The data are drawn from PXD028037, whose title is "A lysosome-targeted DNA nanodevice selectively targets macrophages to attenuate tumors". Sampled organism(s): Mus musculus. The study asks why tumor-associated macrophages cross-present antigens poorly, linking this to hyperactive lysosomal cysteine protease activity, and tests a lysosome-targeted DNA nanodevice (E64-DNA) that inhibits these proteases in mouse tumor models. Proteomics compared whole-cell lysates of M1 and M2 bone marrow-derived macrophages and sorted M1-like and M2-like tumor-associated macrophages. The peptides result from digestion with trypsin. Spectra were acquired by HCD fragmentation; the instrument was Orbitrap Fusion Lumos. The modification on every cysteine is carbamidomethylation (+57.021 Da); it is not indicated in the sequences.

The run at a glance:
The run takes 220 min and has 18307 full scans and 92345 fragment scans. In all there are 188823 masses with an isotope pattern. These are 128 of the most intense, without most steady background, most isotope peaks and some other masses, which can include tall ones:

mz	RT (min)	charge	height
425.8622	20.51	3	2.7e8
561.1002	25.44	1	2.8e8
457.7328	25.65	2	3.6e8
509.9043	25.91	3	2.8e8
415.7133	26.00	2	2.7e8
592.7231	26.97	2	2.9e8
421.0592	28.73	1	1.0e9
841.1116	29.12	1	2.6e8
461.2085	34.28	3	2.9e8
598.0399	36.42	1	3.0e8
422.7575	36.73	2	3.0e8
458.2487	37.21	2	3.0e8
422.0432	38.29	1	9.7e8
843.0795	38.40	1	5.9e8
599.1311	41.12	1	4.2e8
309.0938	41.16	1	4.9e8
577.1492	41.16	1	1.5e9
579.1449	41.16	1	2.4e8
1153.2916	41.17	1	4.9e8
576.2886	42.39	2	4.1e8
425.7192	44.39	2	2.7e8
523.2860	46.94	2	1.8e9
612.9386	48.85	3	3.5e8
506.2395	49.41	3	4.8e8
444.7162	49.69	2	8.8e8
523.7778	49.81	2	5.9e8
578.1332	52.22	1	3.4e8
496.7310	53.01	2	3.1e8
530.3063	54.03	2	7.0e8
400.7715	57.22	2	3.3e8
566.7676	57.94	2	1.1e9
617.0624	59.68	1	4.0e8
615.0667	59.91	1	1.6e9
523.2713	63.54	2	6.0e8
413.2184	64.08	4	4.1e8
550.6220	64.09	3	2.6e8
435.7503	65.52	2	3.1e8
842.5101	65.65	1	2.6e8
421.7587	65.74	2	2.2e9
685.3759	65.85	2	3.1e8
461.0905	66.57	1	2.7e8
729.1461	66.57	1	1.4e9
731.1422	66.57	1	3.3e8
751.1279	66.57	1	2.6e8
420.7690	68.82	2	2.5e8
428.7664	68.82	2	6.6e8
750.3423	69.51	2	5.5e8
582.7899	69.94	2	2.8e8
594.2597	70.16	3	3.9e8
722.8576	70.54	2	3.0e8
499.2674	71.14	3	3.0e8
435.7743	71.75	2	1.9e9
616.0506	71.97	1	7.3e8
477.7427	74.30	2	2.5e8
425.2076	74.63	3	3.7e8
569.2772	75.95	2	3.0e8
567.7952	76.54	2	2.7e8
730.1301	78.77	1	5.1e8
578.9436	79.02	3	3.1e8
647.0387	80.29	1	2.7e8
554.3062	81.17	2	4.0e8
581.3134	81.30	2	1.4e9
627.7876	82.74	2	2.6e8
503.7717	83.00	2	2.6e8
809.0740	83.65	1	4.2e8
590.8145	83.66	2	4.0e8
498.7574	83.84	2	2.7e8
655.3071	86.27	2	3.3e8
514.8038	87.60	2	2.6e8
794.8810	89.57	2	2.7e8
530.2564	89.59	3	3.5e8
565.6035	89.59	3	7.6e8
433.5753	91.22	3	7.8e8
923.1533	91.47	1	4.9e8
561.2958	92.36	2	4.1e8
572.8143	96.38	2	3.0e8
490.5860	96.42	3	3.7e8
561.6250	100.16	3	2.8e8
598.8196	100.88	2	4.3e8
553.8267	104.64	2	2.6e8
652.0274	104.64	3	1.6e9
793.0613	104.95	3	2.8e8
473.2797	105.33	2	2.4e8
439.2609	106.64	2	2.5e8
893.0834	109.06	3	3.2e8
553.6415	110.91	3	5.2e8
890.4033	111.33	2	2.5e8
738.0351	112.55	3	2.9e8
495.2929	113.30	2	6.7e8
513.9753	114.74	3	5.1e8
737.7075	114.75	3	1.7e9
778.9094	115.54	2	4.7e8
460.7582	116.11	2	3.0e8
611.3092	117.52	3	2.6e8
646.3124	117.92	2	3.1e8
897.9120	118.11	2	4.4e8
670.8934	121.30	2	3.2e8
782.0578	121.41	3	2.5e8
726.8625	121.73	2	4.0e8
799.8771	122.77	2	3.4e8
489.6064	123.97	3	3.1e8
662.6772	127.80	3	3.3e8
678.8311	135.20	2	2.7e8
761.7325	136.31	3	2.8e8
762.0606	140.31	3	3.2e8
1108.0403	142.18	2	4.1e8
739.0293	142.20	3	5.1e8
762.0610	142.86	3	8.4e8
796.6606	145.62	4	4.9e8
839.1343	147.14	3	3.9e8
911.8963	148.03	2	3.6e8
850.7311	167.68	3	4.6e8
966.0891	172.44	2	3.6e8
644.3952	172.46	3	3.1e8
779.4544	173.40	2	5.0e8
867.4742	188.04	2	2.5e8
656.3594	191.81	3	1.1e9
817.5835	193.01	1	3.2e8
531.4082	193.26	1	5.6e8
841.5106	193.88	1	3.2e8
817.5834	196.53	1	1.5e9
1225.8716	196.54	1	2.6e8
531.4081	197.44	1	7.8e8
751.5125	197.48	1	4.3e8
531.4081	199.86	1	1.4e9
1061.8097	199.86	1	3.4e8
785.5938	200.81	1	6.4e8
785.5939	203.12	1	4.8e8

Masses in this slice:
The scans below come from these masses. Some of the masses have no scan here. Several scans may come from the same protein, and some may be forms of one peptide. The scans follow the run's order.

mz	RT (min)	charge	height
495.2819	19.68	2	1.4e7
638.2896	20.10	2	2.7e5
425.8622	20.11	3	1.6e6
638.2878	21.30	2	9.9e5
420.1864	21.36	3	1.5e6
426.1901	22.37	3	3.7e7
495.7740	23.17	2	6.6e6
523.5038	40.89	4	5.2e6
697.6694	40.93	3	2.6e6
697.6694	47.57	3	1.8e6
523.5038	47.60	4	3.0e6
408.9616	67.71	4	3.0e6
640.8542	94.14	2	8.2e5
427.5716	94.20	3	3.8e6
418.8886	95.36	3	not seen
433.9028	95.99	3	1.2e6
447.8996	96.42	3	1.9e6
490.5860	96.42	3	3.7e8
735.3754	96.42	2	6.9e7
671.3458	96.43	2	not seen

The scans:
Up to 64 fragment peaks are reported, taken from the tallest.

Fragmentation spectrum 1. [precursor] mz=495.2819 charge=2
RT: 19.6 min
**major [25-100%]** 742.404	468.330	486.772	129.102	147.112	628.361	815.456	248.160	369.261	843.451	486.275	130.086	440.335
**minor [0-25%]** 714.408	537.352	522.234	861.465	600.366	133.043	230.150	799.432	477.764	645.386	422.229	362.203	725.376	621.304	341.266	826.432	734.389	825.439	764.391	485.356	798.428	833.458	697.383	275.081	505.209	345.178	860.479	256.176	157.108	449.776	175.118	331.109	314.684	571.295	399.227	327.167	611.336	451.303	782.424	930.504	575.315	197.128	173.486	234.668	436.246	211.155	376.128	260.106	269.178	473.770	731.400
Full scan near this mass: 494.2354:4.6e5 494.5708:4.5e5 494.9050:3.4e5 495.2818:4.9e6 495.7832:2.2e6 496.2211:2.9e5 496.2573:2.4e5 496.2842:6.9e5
Marked peaks:
| m/z | ion |
|---|---|
| 147.112 | y1 |
| 248.160 | y2 |
| 362.203 | y3 |
| 522.234 | y4 |
| 621.304 | y5 |
| 734.389 | y6 |
| 833.458 | y7 |
| 256.176 | b2 |
| 369.261 | b3 |
| 468.330 | b4 |
| 234.668 | b4(2+) |
| 628.361 | b5 |
| 314.684 | b5(2+) |
| 742.404 | b6 |
| 843.451 | b7 |
| 422.229 | b7(2+) |
| 129.102 | y1-H2O |
| 130.086 | y1-NH3 |
| 230.150 | y2-H2O |
| 345.178 | y3-NH3 |
| 505.209 | y4-NH3 |
| 451.303 | b4-NH3 |
| 611.336 | b5-NH3 |
| 725.376 | b6-NH3 |
| 825.439 | b7-H2O |
| 826.432 | b7-NH3 |
| 341.266 | a3 |
| 440.335 | a4 |
| 600.366 | a5 |
| 714.408 | a6 |
| 815.456 | a7 |
| 486.275 | precursor-H2O(2+) |
| 486.772 | precursor-NH3(2+) |
| 260.106 | VC internal |
| 275.081 | CN internal |
| 376.128 | CNT internal |
| 133.043 | imm(C(cam)) |
Best candidate: RVIVCNTK
ID confidence: 0.99
Source protein: Galectin-3 (Lgals3, P16110)

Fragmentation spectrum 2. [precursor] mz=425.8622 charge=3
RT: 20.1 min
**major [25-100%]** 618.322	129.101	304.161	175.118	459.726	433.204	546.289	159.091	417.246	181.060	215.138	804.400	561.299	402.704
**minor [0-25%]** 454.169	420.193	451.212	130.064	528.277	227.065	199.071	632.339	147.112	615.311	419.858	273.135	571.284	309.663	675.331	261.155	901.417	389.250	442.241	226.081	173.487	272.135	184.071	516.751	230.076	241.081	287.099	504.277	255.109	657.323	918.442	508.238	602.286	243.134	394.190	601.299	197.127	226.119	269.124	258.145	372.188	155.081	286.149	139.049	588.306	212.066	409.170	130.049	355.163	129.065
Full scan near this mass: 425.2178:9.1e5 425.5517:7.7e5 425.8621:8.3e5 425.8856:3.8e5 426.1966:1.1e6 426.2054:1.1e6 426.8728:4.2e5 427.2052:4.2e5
Marked peaks:
| m/z | ion |
|---|---|
| 175.118 | y1 |
| 304.161 | y2 |
| 433.204 | y3 |
| 561.299 | y4 |
| 618.322 | y5 |
| 309.663 | y5(2+) |
| 804.400 | y6 |
| 402.704 | y6(2+) |
| 918.442 | y7 |
| 459.726 | y7(2+) |
| 516.751 | y8(2+) |
| 286.149 | y2-H2O |
| 601.299 | y5-NH3 |
| 394.190 | y6-NH3(2+) |
| 901.417 | y7-NH3 |
| 451.212 | y7-NH3(2+) |
| 508.238 | y8-NH3(2+) |
| 226.081 | b2-H2O |
| 227.065 | b2-NH3 |
| 454.169 | b4-H2O |
| 419.858 | precursor-H2O(3+) |
| 230.076 | DN internal |
| 258.145 | KE internal |
| 159.091 | imm(W) |
| 420.193 | precursor-H2O(3+) isotope |
Best candidate: QDNNWGKEER
ID confidence: 0.99
Source protein: Galectin-3 (Lgals3, P16110)

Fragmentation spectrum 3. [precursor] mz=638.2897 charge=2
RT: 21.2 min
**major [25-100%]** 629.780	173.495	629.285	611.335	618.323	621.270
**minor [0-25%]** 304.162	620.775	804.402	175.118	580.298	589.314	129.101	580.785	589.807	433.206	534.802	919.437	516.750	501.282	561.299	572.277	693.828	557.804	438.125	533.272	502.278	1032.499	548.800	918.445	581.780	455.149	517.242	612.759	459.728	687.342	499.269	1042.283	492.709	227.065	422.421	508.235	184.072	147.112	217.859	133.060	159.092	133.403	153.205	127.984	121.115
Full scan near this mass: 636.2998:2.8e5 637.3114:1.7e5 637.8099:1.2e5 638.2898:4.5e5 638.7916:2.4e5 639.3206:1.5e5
The same neutral mass as scan 2, in a different charge state. Shared peaks include scan 2's y2, y3, y4, y5, y6, y7, y7(2+) and y8(2+).
Marked peaks:
| m/z | ion |
|---|---|
| 175.118 | y1 |
| 304.162 | y2 |
| 433.206 | y3 |
| 561.299 | y4 |
| 618.323 | y5 |
| 804.402 | y6 |
| 918.445 | y7 |
| 459.728 | y7(2+) |
| 1032.499 | y8 |
| 516.750 | y8(2+) |
| 508.235 | y8-NH3(2+) |
| 227.065 | b2-NH3 |
| 455.149 | b4-NH3 |
| 629.285 | precursor-H2O(2+) |
| 629.780 | precursor-NH3(2+) |
| 159.092 | imm(W) |
Best candidate: QDNNWGKEER
ID confidence: 0.99
Source protein: Galectin-3 (Lgals3, P16110)

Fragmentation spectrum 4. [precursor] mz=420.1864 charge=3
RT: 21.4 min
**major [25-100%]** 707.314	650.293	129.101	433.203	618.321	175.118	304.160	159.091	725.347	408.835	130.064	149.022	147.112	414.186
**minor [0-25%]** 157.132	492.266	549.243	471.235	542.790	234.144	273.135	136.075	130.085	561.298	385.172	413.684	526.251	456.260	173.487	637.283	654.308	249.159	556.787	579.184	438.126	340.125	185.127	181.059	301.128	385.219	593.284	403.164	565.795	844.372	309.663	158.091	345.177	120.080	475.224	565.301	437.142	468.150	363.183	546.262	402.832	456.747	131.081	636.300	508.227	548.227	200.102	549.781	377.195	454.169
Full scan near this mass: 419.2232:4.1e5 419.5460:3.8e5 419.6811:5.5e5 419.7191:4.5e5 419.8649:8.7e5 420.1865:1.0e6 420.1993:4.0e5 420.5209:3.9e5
Relative to scan 2, the neutral mass is about 17.03 Da lighter. Recurring here: that scan's y1, y2, y3, y4, y5 and y5(2+).
Marked peaks:
| m/z | ion |
|---|---|
| 175.118 | y1 |
| 304.160 | y2 |
| 433.203 | y3 |
| 561.298 | y4 |
| 618.321 | y5 |
| 309.663 | y5(2+) |
| 158.091 | y1-NH3 |
| 508.227 | y8-NH3(2+) |
| 437.142 | b4-H2O |
| 438.126 | b4-NH3 |
| 414.186 | precursor-H2O(3+) |
| 159.091 | imm(W) |
Best candidate: (-17.03)-QDNNWGKEER
ID confidence: 0.99
Source protein: Galectin-3 (Lgals3, P16110)
Likely co-fragmented peptide: HYLGHTDCVR (3+, m/z 419.87): b2 301.128, b4 471.235, y4 549.243, y5 650.293, y7 844.372

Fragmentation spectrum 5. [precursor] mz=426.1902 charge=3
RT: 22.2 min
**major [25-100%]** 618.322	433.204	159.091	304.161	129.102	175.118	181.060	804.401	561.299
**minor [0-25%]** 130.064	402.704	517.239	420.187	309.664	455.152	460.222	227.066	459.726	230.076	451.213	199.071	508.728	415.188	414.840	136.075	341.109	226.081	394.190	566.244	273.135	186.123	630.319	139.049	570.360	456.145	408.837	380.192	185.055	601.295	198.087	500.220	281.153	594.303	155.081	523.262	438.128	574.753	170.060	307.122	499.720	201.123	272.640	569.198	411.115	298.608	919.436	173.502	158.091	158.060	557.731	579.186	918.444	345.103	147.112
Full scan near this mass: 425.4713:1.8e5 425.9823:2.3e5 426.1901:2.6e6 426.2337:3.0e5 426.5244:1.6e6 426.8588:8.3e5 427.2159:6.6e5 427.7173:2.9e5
Relative to scan 3, this peptide measures about 0.98 Da heavier. Recurring here: scan 3's y1, y2, y3, y4, y5, y6, y7 and y7(2+). Moved by the same mass, divided by the ion's charge: that scan's y8(2+) to 517.239.
Marked peaks:
| m/z | ion |
|---|---|
| 175.118 | y1 |
| 304.161 | y2 |
| 433.204 | y3 |
| 561.299 | y4 |
| 281.153 | y4(2+) |
| 618.322 | y5 |
| 309.664 | y5(2+) |
| 804.401 | y6 |
| 402.704 | y6(2+) |
| 918.444 | y7 |
| 459.726 | y7(2+) |
| 517.239 | y8(2+) |
| 574.753 | y9(2+) |
| 158.091 | y1-NH3 |
| 272.640 | y4-NH3(2+) |
| 601.295 | y5-NH3 |
| 394.190 | y6-NH3(2+) |
| 451.213 | y7-NH3(2+) |
| 508.728 | y8-NH3(2+) |
| 566.244 | y9-NH3(2+) |
| 226.081 | b2-H2O |
| 227.066 | b2-NH3 |
| 341.109 | b3-H2O |
| 455.152 | b4-H2O |
| 420.187 | precursor-H2O(3+) |
| 186.123 | GK internal |
| 230.076 | N(+0.98)N internal |
| 345.103 | DN(+0.98)N internal |
| 159.091 | imm(W) |
Best candidate: QDN(+0.98)NWGKEER
ID confidence: 0.75
Next best: QDNN(+0.98)WGKEER (prob. 0.20)
The peaks do not settle the modification site.
Source protein: Galectin-3 (Lgals3, P16110)

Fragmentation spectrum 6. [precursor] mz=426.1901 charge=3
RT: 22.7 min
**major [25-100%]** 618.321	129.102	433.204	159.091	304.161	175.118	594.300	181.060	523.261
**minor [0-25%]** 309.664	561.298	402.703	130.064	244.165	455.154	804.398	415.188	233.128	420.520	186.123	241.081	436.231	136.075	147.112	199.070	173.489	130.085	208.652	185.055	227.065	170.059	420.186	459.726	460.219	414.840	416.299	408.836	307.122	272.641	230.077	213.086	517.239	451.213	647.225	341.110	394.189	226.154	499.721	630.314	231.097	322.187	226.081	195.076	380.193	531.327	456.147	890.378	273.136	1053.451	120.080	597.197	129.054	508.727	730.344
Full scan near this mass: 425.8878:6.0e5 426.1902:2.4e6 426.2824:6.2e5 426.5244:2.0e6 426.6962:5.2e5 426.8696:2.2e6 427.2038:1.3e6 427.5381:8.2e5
Compared with scan 3, this peptide measures about 0.98 Da heavier. The peaks in common include scan 3's y1, y2, y3, y4, y5 and y6. Moved by the same mass, divided by the ion's charge: that scan's y7(2+) to 460.219, y8(2+) to 517.239.
Marked peaks:
| m/z | ion |
|---|---|
| 175.118 | y1 |
| 304.161 | y2 |
| 433.204 | y3 |
| 561.298 | y4 |
| 618.321 | y5 |
| 309.664 | y5(2+) |
| 804.398 | y6 |
| 402.703 | y6(2+) |
| 460.219 | y7(2+) |
| 517.239 | y8(2+) |
| 272.641 | y4-NH3(2+) |
| 394.189 | y6-NH3(2+) |
| 451.213 | y7-H2O(2+) |
| 508.727 | y8-NH3(2+) |
| 226.081 | b2-H2O |
| 227.065 | b2-NH3 |
| 341.110 | b3-NH3 |
| 455.154 | b4-H2O |
| 420.186 | precursor-H2O(3+) |
| 186.123 | GK internal |
| 230.077 | DN internal |
| 159.091 | imm(W) |
| 420.520 | precursor-H2O(3+) isotope |
Best candidate: QDNN(+0.98)WGKEER
ID confidence: 0.50
Next best: QDN(+0.98)NWGKEER (prob. 0.50)
The peaks do not settle the modification site.
Source protein: Galectin-3 (Lgals3, P16110)

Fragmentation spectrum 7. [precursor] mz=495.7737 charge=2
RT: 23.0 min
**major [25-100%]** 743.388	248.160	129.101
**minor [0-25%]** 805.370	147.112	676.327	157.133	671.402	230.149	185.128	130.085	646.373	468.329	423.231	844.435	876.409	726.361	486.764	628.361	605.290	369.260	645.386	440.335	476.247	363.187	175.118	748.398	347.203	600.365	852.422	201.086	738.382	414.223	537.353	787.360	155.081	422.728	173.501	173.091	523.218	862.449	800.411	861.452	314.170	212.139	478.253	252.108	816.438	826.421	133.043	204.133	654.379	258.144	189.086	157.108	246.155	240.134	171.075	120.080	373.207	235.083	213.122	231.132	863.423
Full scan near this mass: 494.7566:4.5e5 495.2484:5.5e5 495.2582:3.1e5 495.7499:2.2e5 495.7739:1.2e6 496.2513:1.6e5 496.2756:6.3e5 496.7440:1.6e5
Relative to scan 1, the neutral mass is about 0.98 Da heavier. Recurring here: that scan's b3, b4, b5, y1 and y2. Moved by the same mass: scan 1's b6 to 743.388, b7 to 844.435, y3 to 363.187, y4 to 523.218.
Marked peaks:
| m/z | ion |
|---|---|
| 147.112 | y1 |
| 248.160 | y2 |
| 363.187 | y3 |
| 523.218 | y4 |
| 369.260 | b3 |
| 468.329 | b4 |
| 628.361 | b5 |
| 743.388 | b6 |
| 844.435 | b7 |
| 129.101 | y1-H2O |
| 130.085 | y1-NH3 |
| 230.149 | y2-H2O |
| 231.132 | y2-NH3 |
| 726.361 | b6-NH3 |
| 826.421 | b7-H2O |
| 440.335 | a4 |
| 600.365 | a5 |
| 816.438 | a7 |
| 486.764 | precursor-H2O(2+) |
| 133.043 | imm(C(cam)) |
Best candidate: RVIVCN(+0.98)TK
ID confidence: 0.99
Source protein: Galectin-3 (Lgals3, P16110)

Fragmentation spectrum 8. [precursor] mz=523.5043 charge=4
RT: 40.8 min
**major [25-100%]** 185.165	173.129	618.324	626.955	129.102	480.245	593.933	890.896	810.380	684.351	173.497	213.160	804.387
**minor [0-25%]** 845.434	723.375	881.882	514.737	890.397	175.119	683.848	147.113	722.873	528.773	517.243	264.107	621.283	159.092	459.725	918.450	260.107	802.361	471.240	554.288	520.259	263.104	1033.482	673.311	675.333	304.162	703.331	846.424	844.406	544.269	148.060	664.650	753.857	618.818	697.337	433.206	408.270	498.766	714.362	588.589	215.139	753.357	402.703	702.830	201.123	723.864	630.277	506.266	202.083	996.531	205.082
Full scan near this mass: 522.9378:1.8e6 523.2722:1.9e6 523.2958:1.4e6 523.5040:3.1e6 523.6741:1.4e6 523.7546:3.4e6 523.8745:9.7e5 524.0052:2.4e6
Against scan 3, the neutral mass is about 815.42 Da heavier. The peaks in common include scan 3's y1, y2, y3, y5, y7 and y7(2+).
Marked peaks:
| m/z | ion |
|---|---|
| 175.119 | y1 |
| 304.162 | y2 |
| 433.206 | y3 |
| 618.324 | y5 |
| 402.703 | y6(2+) |
| 918.450 | y7 |
| 459.725 | y7(2+) |
| 1033.482 | y8 |
| 517.243 | y8(2+) |
| 702.830 | y11(2+) |
| 753.357 | y12(2+) |
| 810.380 | y13(2+) |
| 890.397 | y14(2+) |
| 593.933 | y14(3+) |
| 626.955 | y15(3+) |
| 664.650 | y16(3+) |
| 213.160 | b2 |
| 544.269 | y4-NH3 |
| 630.277 | y10-NH3(2+) |
| 881.882 | y14-NH3(2+) |
| 185.165 | a2 |
| 260.107 | VC internal |
| 159.092 | imm(W) |
| 703.331 | y11(2+) isotope |
| 753.857 | y12(2+) isotope |
| 890.896 | y14(2+) isotope |
Best candidate: VIVCNTKQDN(+0.98)NWGKEER
ID confidence: 0.98
Source protein: Galectin-3 (Lgals3, P16110)

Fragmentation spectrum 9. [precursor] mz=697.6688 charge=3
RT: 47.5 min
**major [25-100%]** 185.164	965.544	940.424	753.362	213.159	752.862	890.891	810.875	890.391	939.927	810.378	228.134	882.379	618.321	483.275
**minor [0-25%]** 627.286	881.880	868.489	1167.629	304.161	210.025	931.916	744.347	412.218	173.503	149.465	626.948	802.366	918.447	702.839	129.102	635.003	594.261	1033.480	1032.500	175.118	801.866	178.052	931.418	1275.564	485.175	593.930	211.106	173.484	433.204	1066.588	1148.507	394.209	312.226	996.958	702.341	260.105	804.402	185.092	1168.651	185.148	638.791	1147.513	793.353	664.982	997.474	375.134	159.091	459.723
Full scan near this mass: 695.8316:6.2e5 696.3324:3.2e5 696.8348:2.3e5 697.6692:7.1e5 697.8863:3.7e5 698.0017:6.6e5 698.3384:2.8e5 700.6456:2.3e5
The same neutral mass as scan 8, in a different charge state, but 7 min later. A modification may sit on another residue here, which would move the fragments between the two sites. The peaks in common include scan 8's y3, y5, y7, y7(2+), y13(2+), y14(2+), y14(3+) and y15(3+).
Marked peaks:
| m/z | ion |
|---|---|
| 175.118 | y1 |
| 304.161 | y2 |
| 433.204 | y3 |
| 618.321 | y5 |
| 804.402 | y6 |
| 918.447 | y7 |
| 459.723 | y7(2+) |
| 1032.500 | y8 |
| 1147.513 | y9 |
| 1275.564 | y10 |
| 702.341 | y11(2+) |
| 752.862 | y12(2+) |
| 810.378 | y13(2+) |
| 890.391 | y14(2+) |
| 593.930 | y14(3+) |
| 939.927 | y15(2+) |
| 626.948 | y15(3+) |
| 213.159 | b2 |
| 312.226 | b3 |
| 744.347 | y12-NH3(2+) |
| 801.866 | y13-NH3(2+) |
| 881.880 | y14-NH3(2+) |
| 931.418 | y15-NH3(2+) |
| 185.164 | a2 |
| 375.134 | VCN(+0.98) internal |
| 159.091 | imm(W) |
| 594.261 | y14(3+) isotope |
| 627.286 | y15(3+) isotope |
| 753.362 | y12(2+) isotope |
| 802.366 | y13-NH3(2+) isotope |
| 810.875 | y13(2+) isotope |
| 882.379 | y14-NH3(2+) isotope |
| 890.891 | y14(2+) isotope |
| 931.916 | y15-NH3(2+) isotope |
| 1148.507 | y9 isotope |
Best candidate: VIVCN(+0.98)TKQDNNWGKEER
ID confidence: 0.95
Source protein: Galectin-3 (Lgals3, P16110)

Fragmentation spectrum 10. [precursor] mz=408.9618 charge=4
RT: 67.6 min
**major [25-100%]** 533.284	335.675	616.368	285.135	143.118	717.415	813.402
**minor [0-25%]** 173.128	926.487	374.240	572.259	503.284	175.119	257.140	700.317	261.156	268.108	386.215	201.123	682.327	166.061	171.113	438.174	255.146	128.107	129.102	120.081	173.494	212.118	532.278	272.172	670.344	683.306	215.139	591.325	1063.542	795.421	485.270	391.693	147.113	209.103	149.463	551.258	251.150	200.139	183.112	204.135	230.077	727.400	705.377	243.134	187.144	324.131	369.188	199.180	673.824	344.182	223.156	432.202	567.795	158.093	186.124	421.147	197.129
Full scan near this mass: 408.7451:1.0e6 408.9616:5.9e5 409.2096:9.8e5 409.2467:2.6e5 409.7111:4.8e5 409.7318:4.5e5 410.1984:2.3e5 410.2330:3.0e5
Marked peaks:
| m/z | ion |
|---|---|
| 175.119 | y1 |
| 572.259 | y4 |
| 700.317 | y5 |
| 813.402 | y6 |
| 926.487 | y7 |
| 1063.542 | y8 |
| 532.278 | y8(2+) |
| 567.795 | y9(2+) |
| 682.327 | y11(2+) |
| 171.113 | b2 |
| 158.093 | y1-NH3 |
| 673.824 | y11-NH3(2+) |
| 143.118 | a2 |
| 324.131 | DAH internal |
| 438.174 | NDAH internal |
Best candidate: VAVNDAHLLQYN(-17.03)HR
ID confidence: 0.70
Next best: anything else (prob. 0.30)
Source protein: Galectin-3 (Lgals3, P16110), if the peptide is right

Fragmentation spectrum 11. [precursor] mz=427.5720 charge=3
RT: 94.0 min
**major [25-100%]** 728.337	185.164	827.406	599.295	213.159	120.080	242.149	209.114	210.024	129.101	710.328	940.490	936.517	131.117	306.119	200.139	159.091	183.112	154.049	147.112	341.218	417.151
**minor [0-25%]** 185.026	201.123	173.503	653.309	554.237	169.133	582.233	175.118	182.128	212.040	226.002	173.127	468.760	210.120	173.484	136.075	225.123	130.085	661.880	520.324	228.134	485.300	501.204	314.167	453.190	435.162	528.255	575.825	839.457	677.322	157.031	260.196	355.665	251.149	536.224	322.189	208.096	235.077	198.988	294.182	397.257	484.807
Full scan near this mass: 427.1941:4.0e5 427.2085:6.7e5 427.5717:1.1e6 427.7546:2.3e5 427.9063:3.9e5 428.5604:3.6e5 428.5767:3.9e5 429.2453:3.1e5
Marked peaks:
| m/z | ion |
|---|---|
| 147.112 | y1 |
| 294.182 | y2 |
| 528.255 | y4 |
| 599.295 | y5 |
| 728.337 | y6 |
| 827.406 | y7 |
| 940.490 | y8 |
| 314.167 | y8(3+) |
| 242.149 | b2 |
| 341.218 | b3 |
| 129.101 | y1-H2O |
| 130.085 | y1-NH3 |
| 710.328 | y6-H2O |
| 355.665 | y6-H2O(2+) |
| 225.123 | b2-NH3 |
| 306.119 | AD(-18.01)H internal |
| 435.162 | EAD(-18.01)H internal |
| 453.190 | AD(-18.01)HF internal |
| 120.080 | imm(F) |
Best candidate: IQVLVEAD(-18.01)HFK
ID confidence: 0.85
Next best: anything else (prob. 0.15)
Source protein: Galectin-3 (Lgals3, P16110)

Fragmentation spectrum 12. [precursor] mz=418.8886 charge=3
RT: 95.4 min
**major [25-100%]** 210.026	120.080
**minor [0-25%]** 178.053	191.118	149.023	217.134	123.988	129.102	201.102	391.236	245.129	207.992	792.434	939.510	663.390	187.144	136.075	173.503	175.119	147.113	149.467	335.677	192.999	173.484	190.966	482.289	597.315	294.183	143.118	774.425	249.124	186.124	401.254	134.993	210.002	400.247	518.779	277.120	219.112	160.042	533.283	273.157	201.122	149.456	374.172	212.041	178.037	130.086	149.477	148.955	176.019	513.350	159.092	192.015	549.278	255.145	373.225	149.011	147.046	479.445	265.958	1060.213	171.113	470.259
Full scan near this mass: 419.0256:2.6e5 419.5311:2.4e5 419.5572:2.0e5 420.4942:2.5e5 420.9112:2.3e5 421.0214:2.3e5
Marked peaks:
| m/z | ion |
|---|---|
| 147.113 | y1 |
| 294.183 | y2 |
| 391.236 | y3 |
| 663.390 | y6 |
| 792.434 | y7 |
| 939.510 | y8 |
| 470.259 | y8(2+) |
| 518.779 | y9(2+) |
| 219.112 | b2 |
| 129.102 | y1-H2O |
| 130.086 | y1-NH3 |
| 373.225 | y3-H2O |
| 774.425 | y7-H2O |
| 201.102 | b2-H2O |
| 191.118 | a2 |
| 255.145 | SGK-H2O internal |
| 273.157 | SGK internal |
| 374.172 | PFE internal |
| 120.080 | imm(F) |
Best candidate: AFPFESGKPFK
ID confidence: 0.99
Source protein: Galectin-3 (Lgals3, P16110)

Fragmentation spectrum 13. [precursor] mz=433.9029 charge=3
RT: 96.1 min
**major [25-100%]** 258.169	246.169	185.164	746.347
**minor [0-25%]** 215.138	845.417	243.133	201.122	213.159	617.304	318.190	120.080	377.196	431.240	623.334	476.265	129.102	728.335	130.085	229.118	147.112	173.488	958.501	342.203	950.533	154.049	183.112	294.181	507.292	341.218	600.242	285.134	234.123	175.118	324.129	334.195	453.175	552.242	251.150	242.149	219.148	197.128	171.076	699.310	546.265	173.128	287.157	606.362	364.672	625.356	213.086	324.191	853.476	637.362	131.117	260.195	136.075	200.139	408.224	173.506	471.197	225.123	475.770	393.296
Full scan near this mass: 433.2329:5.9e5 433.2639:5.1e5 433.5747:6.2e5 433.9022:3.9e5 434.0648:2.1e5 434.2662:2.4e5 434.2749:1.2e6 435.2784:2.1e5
Marked peaks:
| m/z | ion |
|---|---|
| 147.112 | y1 |
| 294.181 | y2 |
| 431.240 | y3 |
| 546.265 | y4 |
| 617.304 | y5 |
| 746.347 | y6 |
| 845.417 | y7 |
| 958.501 | y8 |
| 243.133 | b2 |
| 342.203 | b3 |
| 129.102 | y1-H2O |
| 130.085 | y1-NH3 |
| 728.335 | y6-H2O |
| 364.672 | y6-H2O(2+) |
| 225.123 | b2-H2O |
| 324.191 | b3-H2O |
| 215.138 | a2 |
| 324.129 | ADH internal |
| 453.175 | EADH internal |
| 471.197 | ADHF internal |
| 120.080 | imm(F) |
Best candidate: IQ(+0.98)VLVEADHFK
ID confidence: 0.95
Source protein: Galectin-3 (Lgals3, P16110)

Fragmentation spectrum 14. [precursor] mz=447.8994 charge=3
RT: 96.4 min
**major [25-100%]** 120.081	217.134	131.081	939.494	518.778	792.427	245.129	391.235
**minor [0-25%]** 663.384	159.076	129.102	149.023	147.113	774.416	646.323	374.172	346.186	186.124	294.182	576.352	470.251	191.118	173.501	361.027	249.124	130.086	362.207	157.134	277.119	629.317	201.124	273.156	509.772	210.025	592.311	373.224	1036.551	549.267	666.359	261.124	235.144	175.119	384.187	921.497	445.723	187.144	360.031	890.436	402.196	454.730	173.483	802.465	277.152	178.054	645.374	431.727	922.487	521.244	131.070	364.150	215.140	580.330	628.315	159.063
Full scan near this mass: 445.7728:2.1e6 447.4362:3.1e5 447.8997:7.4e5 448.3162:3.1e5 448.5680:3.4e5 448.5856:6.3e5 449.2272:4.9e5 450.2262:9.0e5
Relative to scan 12, this peptide measures about 87.03 Da heavier. Recurring here: scan 12's y1, y2, y3, y6, y7, y8, y8(2+) and y9(2+).
Marked peaks:
| m/z | ion |
|---|---|
| 147.113 | y1 |
| 294.182 | y2 |
| 391.235 | y3 |
| 576.352 | y5 |
| 663.384 | y6 |
| 792.427 | y7 |
| 939.494 | y8 |
| 470.251 | y8(2+) |
| 1036.551 | y9 |
| 518.778 | y9(2+) |
| 346.186 | y9(3+) |
| 592.311 | y10(2+) |
| 159.076 | b2 |
| 129.102 | y1-H2O |
| 130.086 | y1-NH3 |
| 277.152 | y2-NH3 |
| 373.224 | y3-H2O |
| 645.374 | y6-H2O |
| 774.416 | y7-H2O |
| 509.772 | y9-H2O(2+) |
| 131.081 | a2 |
| 186.124 | GK internal |
| 217.134 | FP-CO internal |
| 245.129 | FP internal |
| 249.124 | FE-CO internal |
| 273.156 | SGK internal |
| 277.119 | FE internal |
| 364.150 | FES internal |
| 374.172 | PFE internal |
| 521.244 | FPFE internal |
| 646.323 | PFESGK internal |
| 120.081 | imm(F) |
Best candidate: SAFPFESGKPFK
ID confidence: 0.99
Source protein: Galectin-3 (Lgals3, P16110)

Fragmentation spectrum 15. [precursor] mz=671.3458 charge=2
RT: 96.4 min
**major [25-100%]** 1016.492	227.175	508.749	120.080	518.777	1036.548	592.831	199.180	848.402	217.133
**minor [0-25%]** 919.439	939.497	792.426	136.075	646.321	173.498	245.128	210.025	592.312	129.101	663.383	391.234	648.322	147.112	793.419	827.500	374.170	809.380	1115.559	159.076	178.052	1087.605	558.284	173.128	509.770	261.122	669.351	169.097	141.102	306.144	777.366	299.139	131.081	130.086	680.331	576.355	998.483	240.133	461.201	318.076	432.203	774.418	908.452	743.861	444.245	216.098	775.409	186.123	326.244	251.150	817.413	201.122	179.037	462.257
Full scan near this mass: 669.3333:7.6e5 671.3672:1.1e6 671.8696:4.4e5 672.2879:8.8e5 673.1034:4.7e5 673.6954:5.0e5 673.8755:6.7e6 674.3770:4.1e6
Same neutral mass as scan 14, at another charge and at about the same time. Recurring here: scan 14's y3, y5, y6, y7, y8, y9, y9(2+) and y10(2+).
Marked peaks:
| m/z | ion |
|---|---|
| 147.112 | y1 |
| 391.234 | y3 |
| 576.355 | y5 |
| 663.383 | y6 |
| 792.426 | y7 |
| 939.497 | y8 |
| 1036.548 | y9 |
| 518.777 | y9(2+) |
| 592.312 | y10(2+) |
| 159.076 | b2 |
| 306.144 | b3 |
| 129.101 | y1-H2O |
| 130.086 | y1-NH3 |
| 774.418 | y7-H2O |
| 509.770 | y9-H2O(2+) |
| 131.081 | a2 |
| 374.170 | PFE internal |
| 461.201 | PFES internal |
| 646.321 | PFESGK internal |
| 120.080 | imm(F) |
Best candidate: SAFPFESGKPFK
ID confidence: 0.99
Source protein: Galectin-3 (Lgals3, P16110)

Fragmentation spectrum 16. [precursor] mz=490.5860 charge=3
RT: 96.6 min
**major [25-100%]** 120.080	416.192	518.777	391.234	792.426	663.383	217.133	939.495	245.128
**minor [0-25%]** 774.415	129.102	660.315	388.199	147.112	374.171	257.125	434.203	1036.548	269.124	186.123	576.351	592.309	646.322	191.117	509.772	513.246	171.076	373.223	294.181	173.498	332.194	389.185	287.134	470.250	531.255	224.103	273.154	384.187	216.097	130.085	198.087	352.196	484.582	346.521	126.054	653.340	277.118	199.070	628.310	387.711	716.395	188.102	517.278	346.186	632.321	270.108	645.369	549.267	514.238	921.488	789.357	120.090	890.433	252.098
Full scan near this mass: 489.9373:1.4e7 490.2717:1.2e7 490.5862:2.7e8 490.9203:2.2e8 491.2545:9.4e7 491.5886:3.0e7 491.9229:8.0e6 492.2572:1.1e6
Against scan 15, this peptide measures about 128.06 Da heavier. Shared peaks include that scan's y3, y5, y6, y7, y8, y9, y9(2+) and y10(2+). Moved by the same mass: scan 15's b2 to 287.134 (b3 here), b3 to 434.203 (b4 here).
Marked peaks:
| m/z | ion |
|---|---|
| 147.112 | y1 |
| 294.181 | y2 |
| 391.234 | y3 |
| 576.351 | y5 |
| 663.383 | y6 |
| 332.194 | y6(2+) |
| 792.426 | y7 |
| 939.495 | y8 |
| 470.250 | y8(2+) |
| 1036.548 | y9 |
| 518.777 | y9(2+) |
| 592.309 | y10(2+) |
| 216.097 | b2 |
| 287.134 | b3 |
| 434.203 | b4 |
| 531.255 | b5 |
| 129.102 | y1-H2O |
| 130.085 | y1-NH3 |
| 373.223 | y3-H2O |
| 645.369 | y6-H2O |
| 774.415 | y7-H2O |
| 387.711 | y7-H2O(2+) |
| 388.199 | y7-NH3(2+) |
| 921.488 | y8-H2O |
| 509.772 | y9-H2O(2+) |
| 198.087 | b2-H2O |
| 199.070 | b2-NH3 |
| 269.124 | b3-H2O |
| 270.108 | b3-NH3 |
| 416.192 | b4-H2O |
| 513.246 | b5-H2O |
| 660.315 | b6-H2O |
| 789.357 | b7-H2O |
| 188.102 | a2 |
| 484.582 | precursor-H2O(3+) |
| 186.123 | GK internal |
| 217.133 | FP-CO internal |
| 245.128 | FP internal |
| 273.154 | SGK internal |
| 277.118 | FE internal |
| 374.171 | PFE internal |
| 646.322 | PFESGK internal |
| 120.080 | imm(F) |
Best candidate: QSAFPFESGKPFK
ID confidence: 0.99
Source protein: Galectin-3 (Lgals3, P16110)

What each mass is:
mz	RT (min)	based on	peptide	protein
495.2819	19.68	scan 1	RVIVCNTK	Lgals3
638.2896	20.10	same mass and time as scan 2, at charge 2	QDNNWGKEER	Lgals3
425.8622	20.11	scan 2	QDNNWGKEER	Lgals3
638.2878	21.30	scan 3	QDNNWGKEER	Lgals3
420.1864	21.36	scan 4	(-17.03)-QDNNWGKEER	Lgals3
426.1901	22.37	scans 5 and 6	QDN(+0.98)NWGKEER (site uncertain)	Lgals3
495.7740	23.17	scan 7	RVIVCN(+0.98)TK	Lgals3
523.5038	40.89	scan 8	VIVCNTKQDN(+0.98)NWGKEER	Lgals3
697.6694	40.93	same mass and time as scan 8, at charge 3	VIVCNTKQDN(+0.98)NWGKEER	Lgals3
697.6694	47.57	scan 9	VIVCN(+0.98)TKQDNNWGKEER	Lgals3
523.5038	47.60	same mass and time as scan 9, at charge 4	VIVCN(+0.98)TKQDNNWGKEER	Lgals3
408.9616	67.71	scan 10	VAVNDAHLLQYN(-17.03)HR (uncertain)	Lgals3, if the peptide is right
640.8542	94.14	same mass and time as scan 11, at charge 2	IQVLVEAD(-18.01)HFK	Lgals3
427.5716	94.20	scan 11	IQVLVEAD(-18.01)HFK	Lgals3
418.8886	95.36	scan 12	AFPFESGKPFK	Lgals3
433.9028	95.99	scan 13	IQ(+0.98)VLVEADHFK	Lgals3
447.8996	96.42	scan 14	SAFPFESGKPFK	Lgals3
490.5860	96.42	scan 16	QSAFPFESGKPFK	Lgals3
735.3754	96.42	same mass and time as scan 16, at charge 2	QSAFPFESGKPFK	Lgals3
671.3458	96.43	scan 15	SAFPFESGKPFK	Lgals3

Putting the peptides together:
- Scans 1, 2, 3, 4, 5, 6, 7, 8, 9, 11, 12, 13, 14, 15 and 16: 7 peptides of Galectin-3 (Lgals3, P16110). These scans cover residues 183-224 of its 264 residues. Scan 10 may belong here too.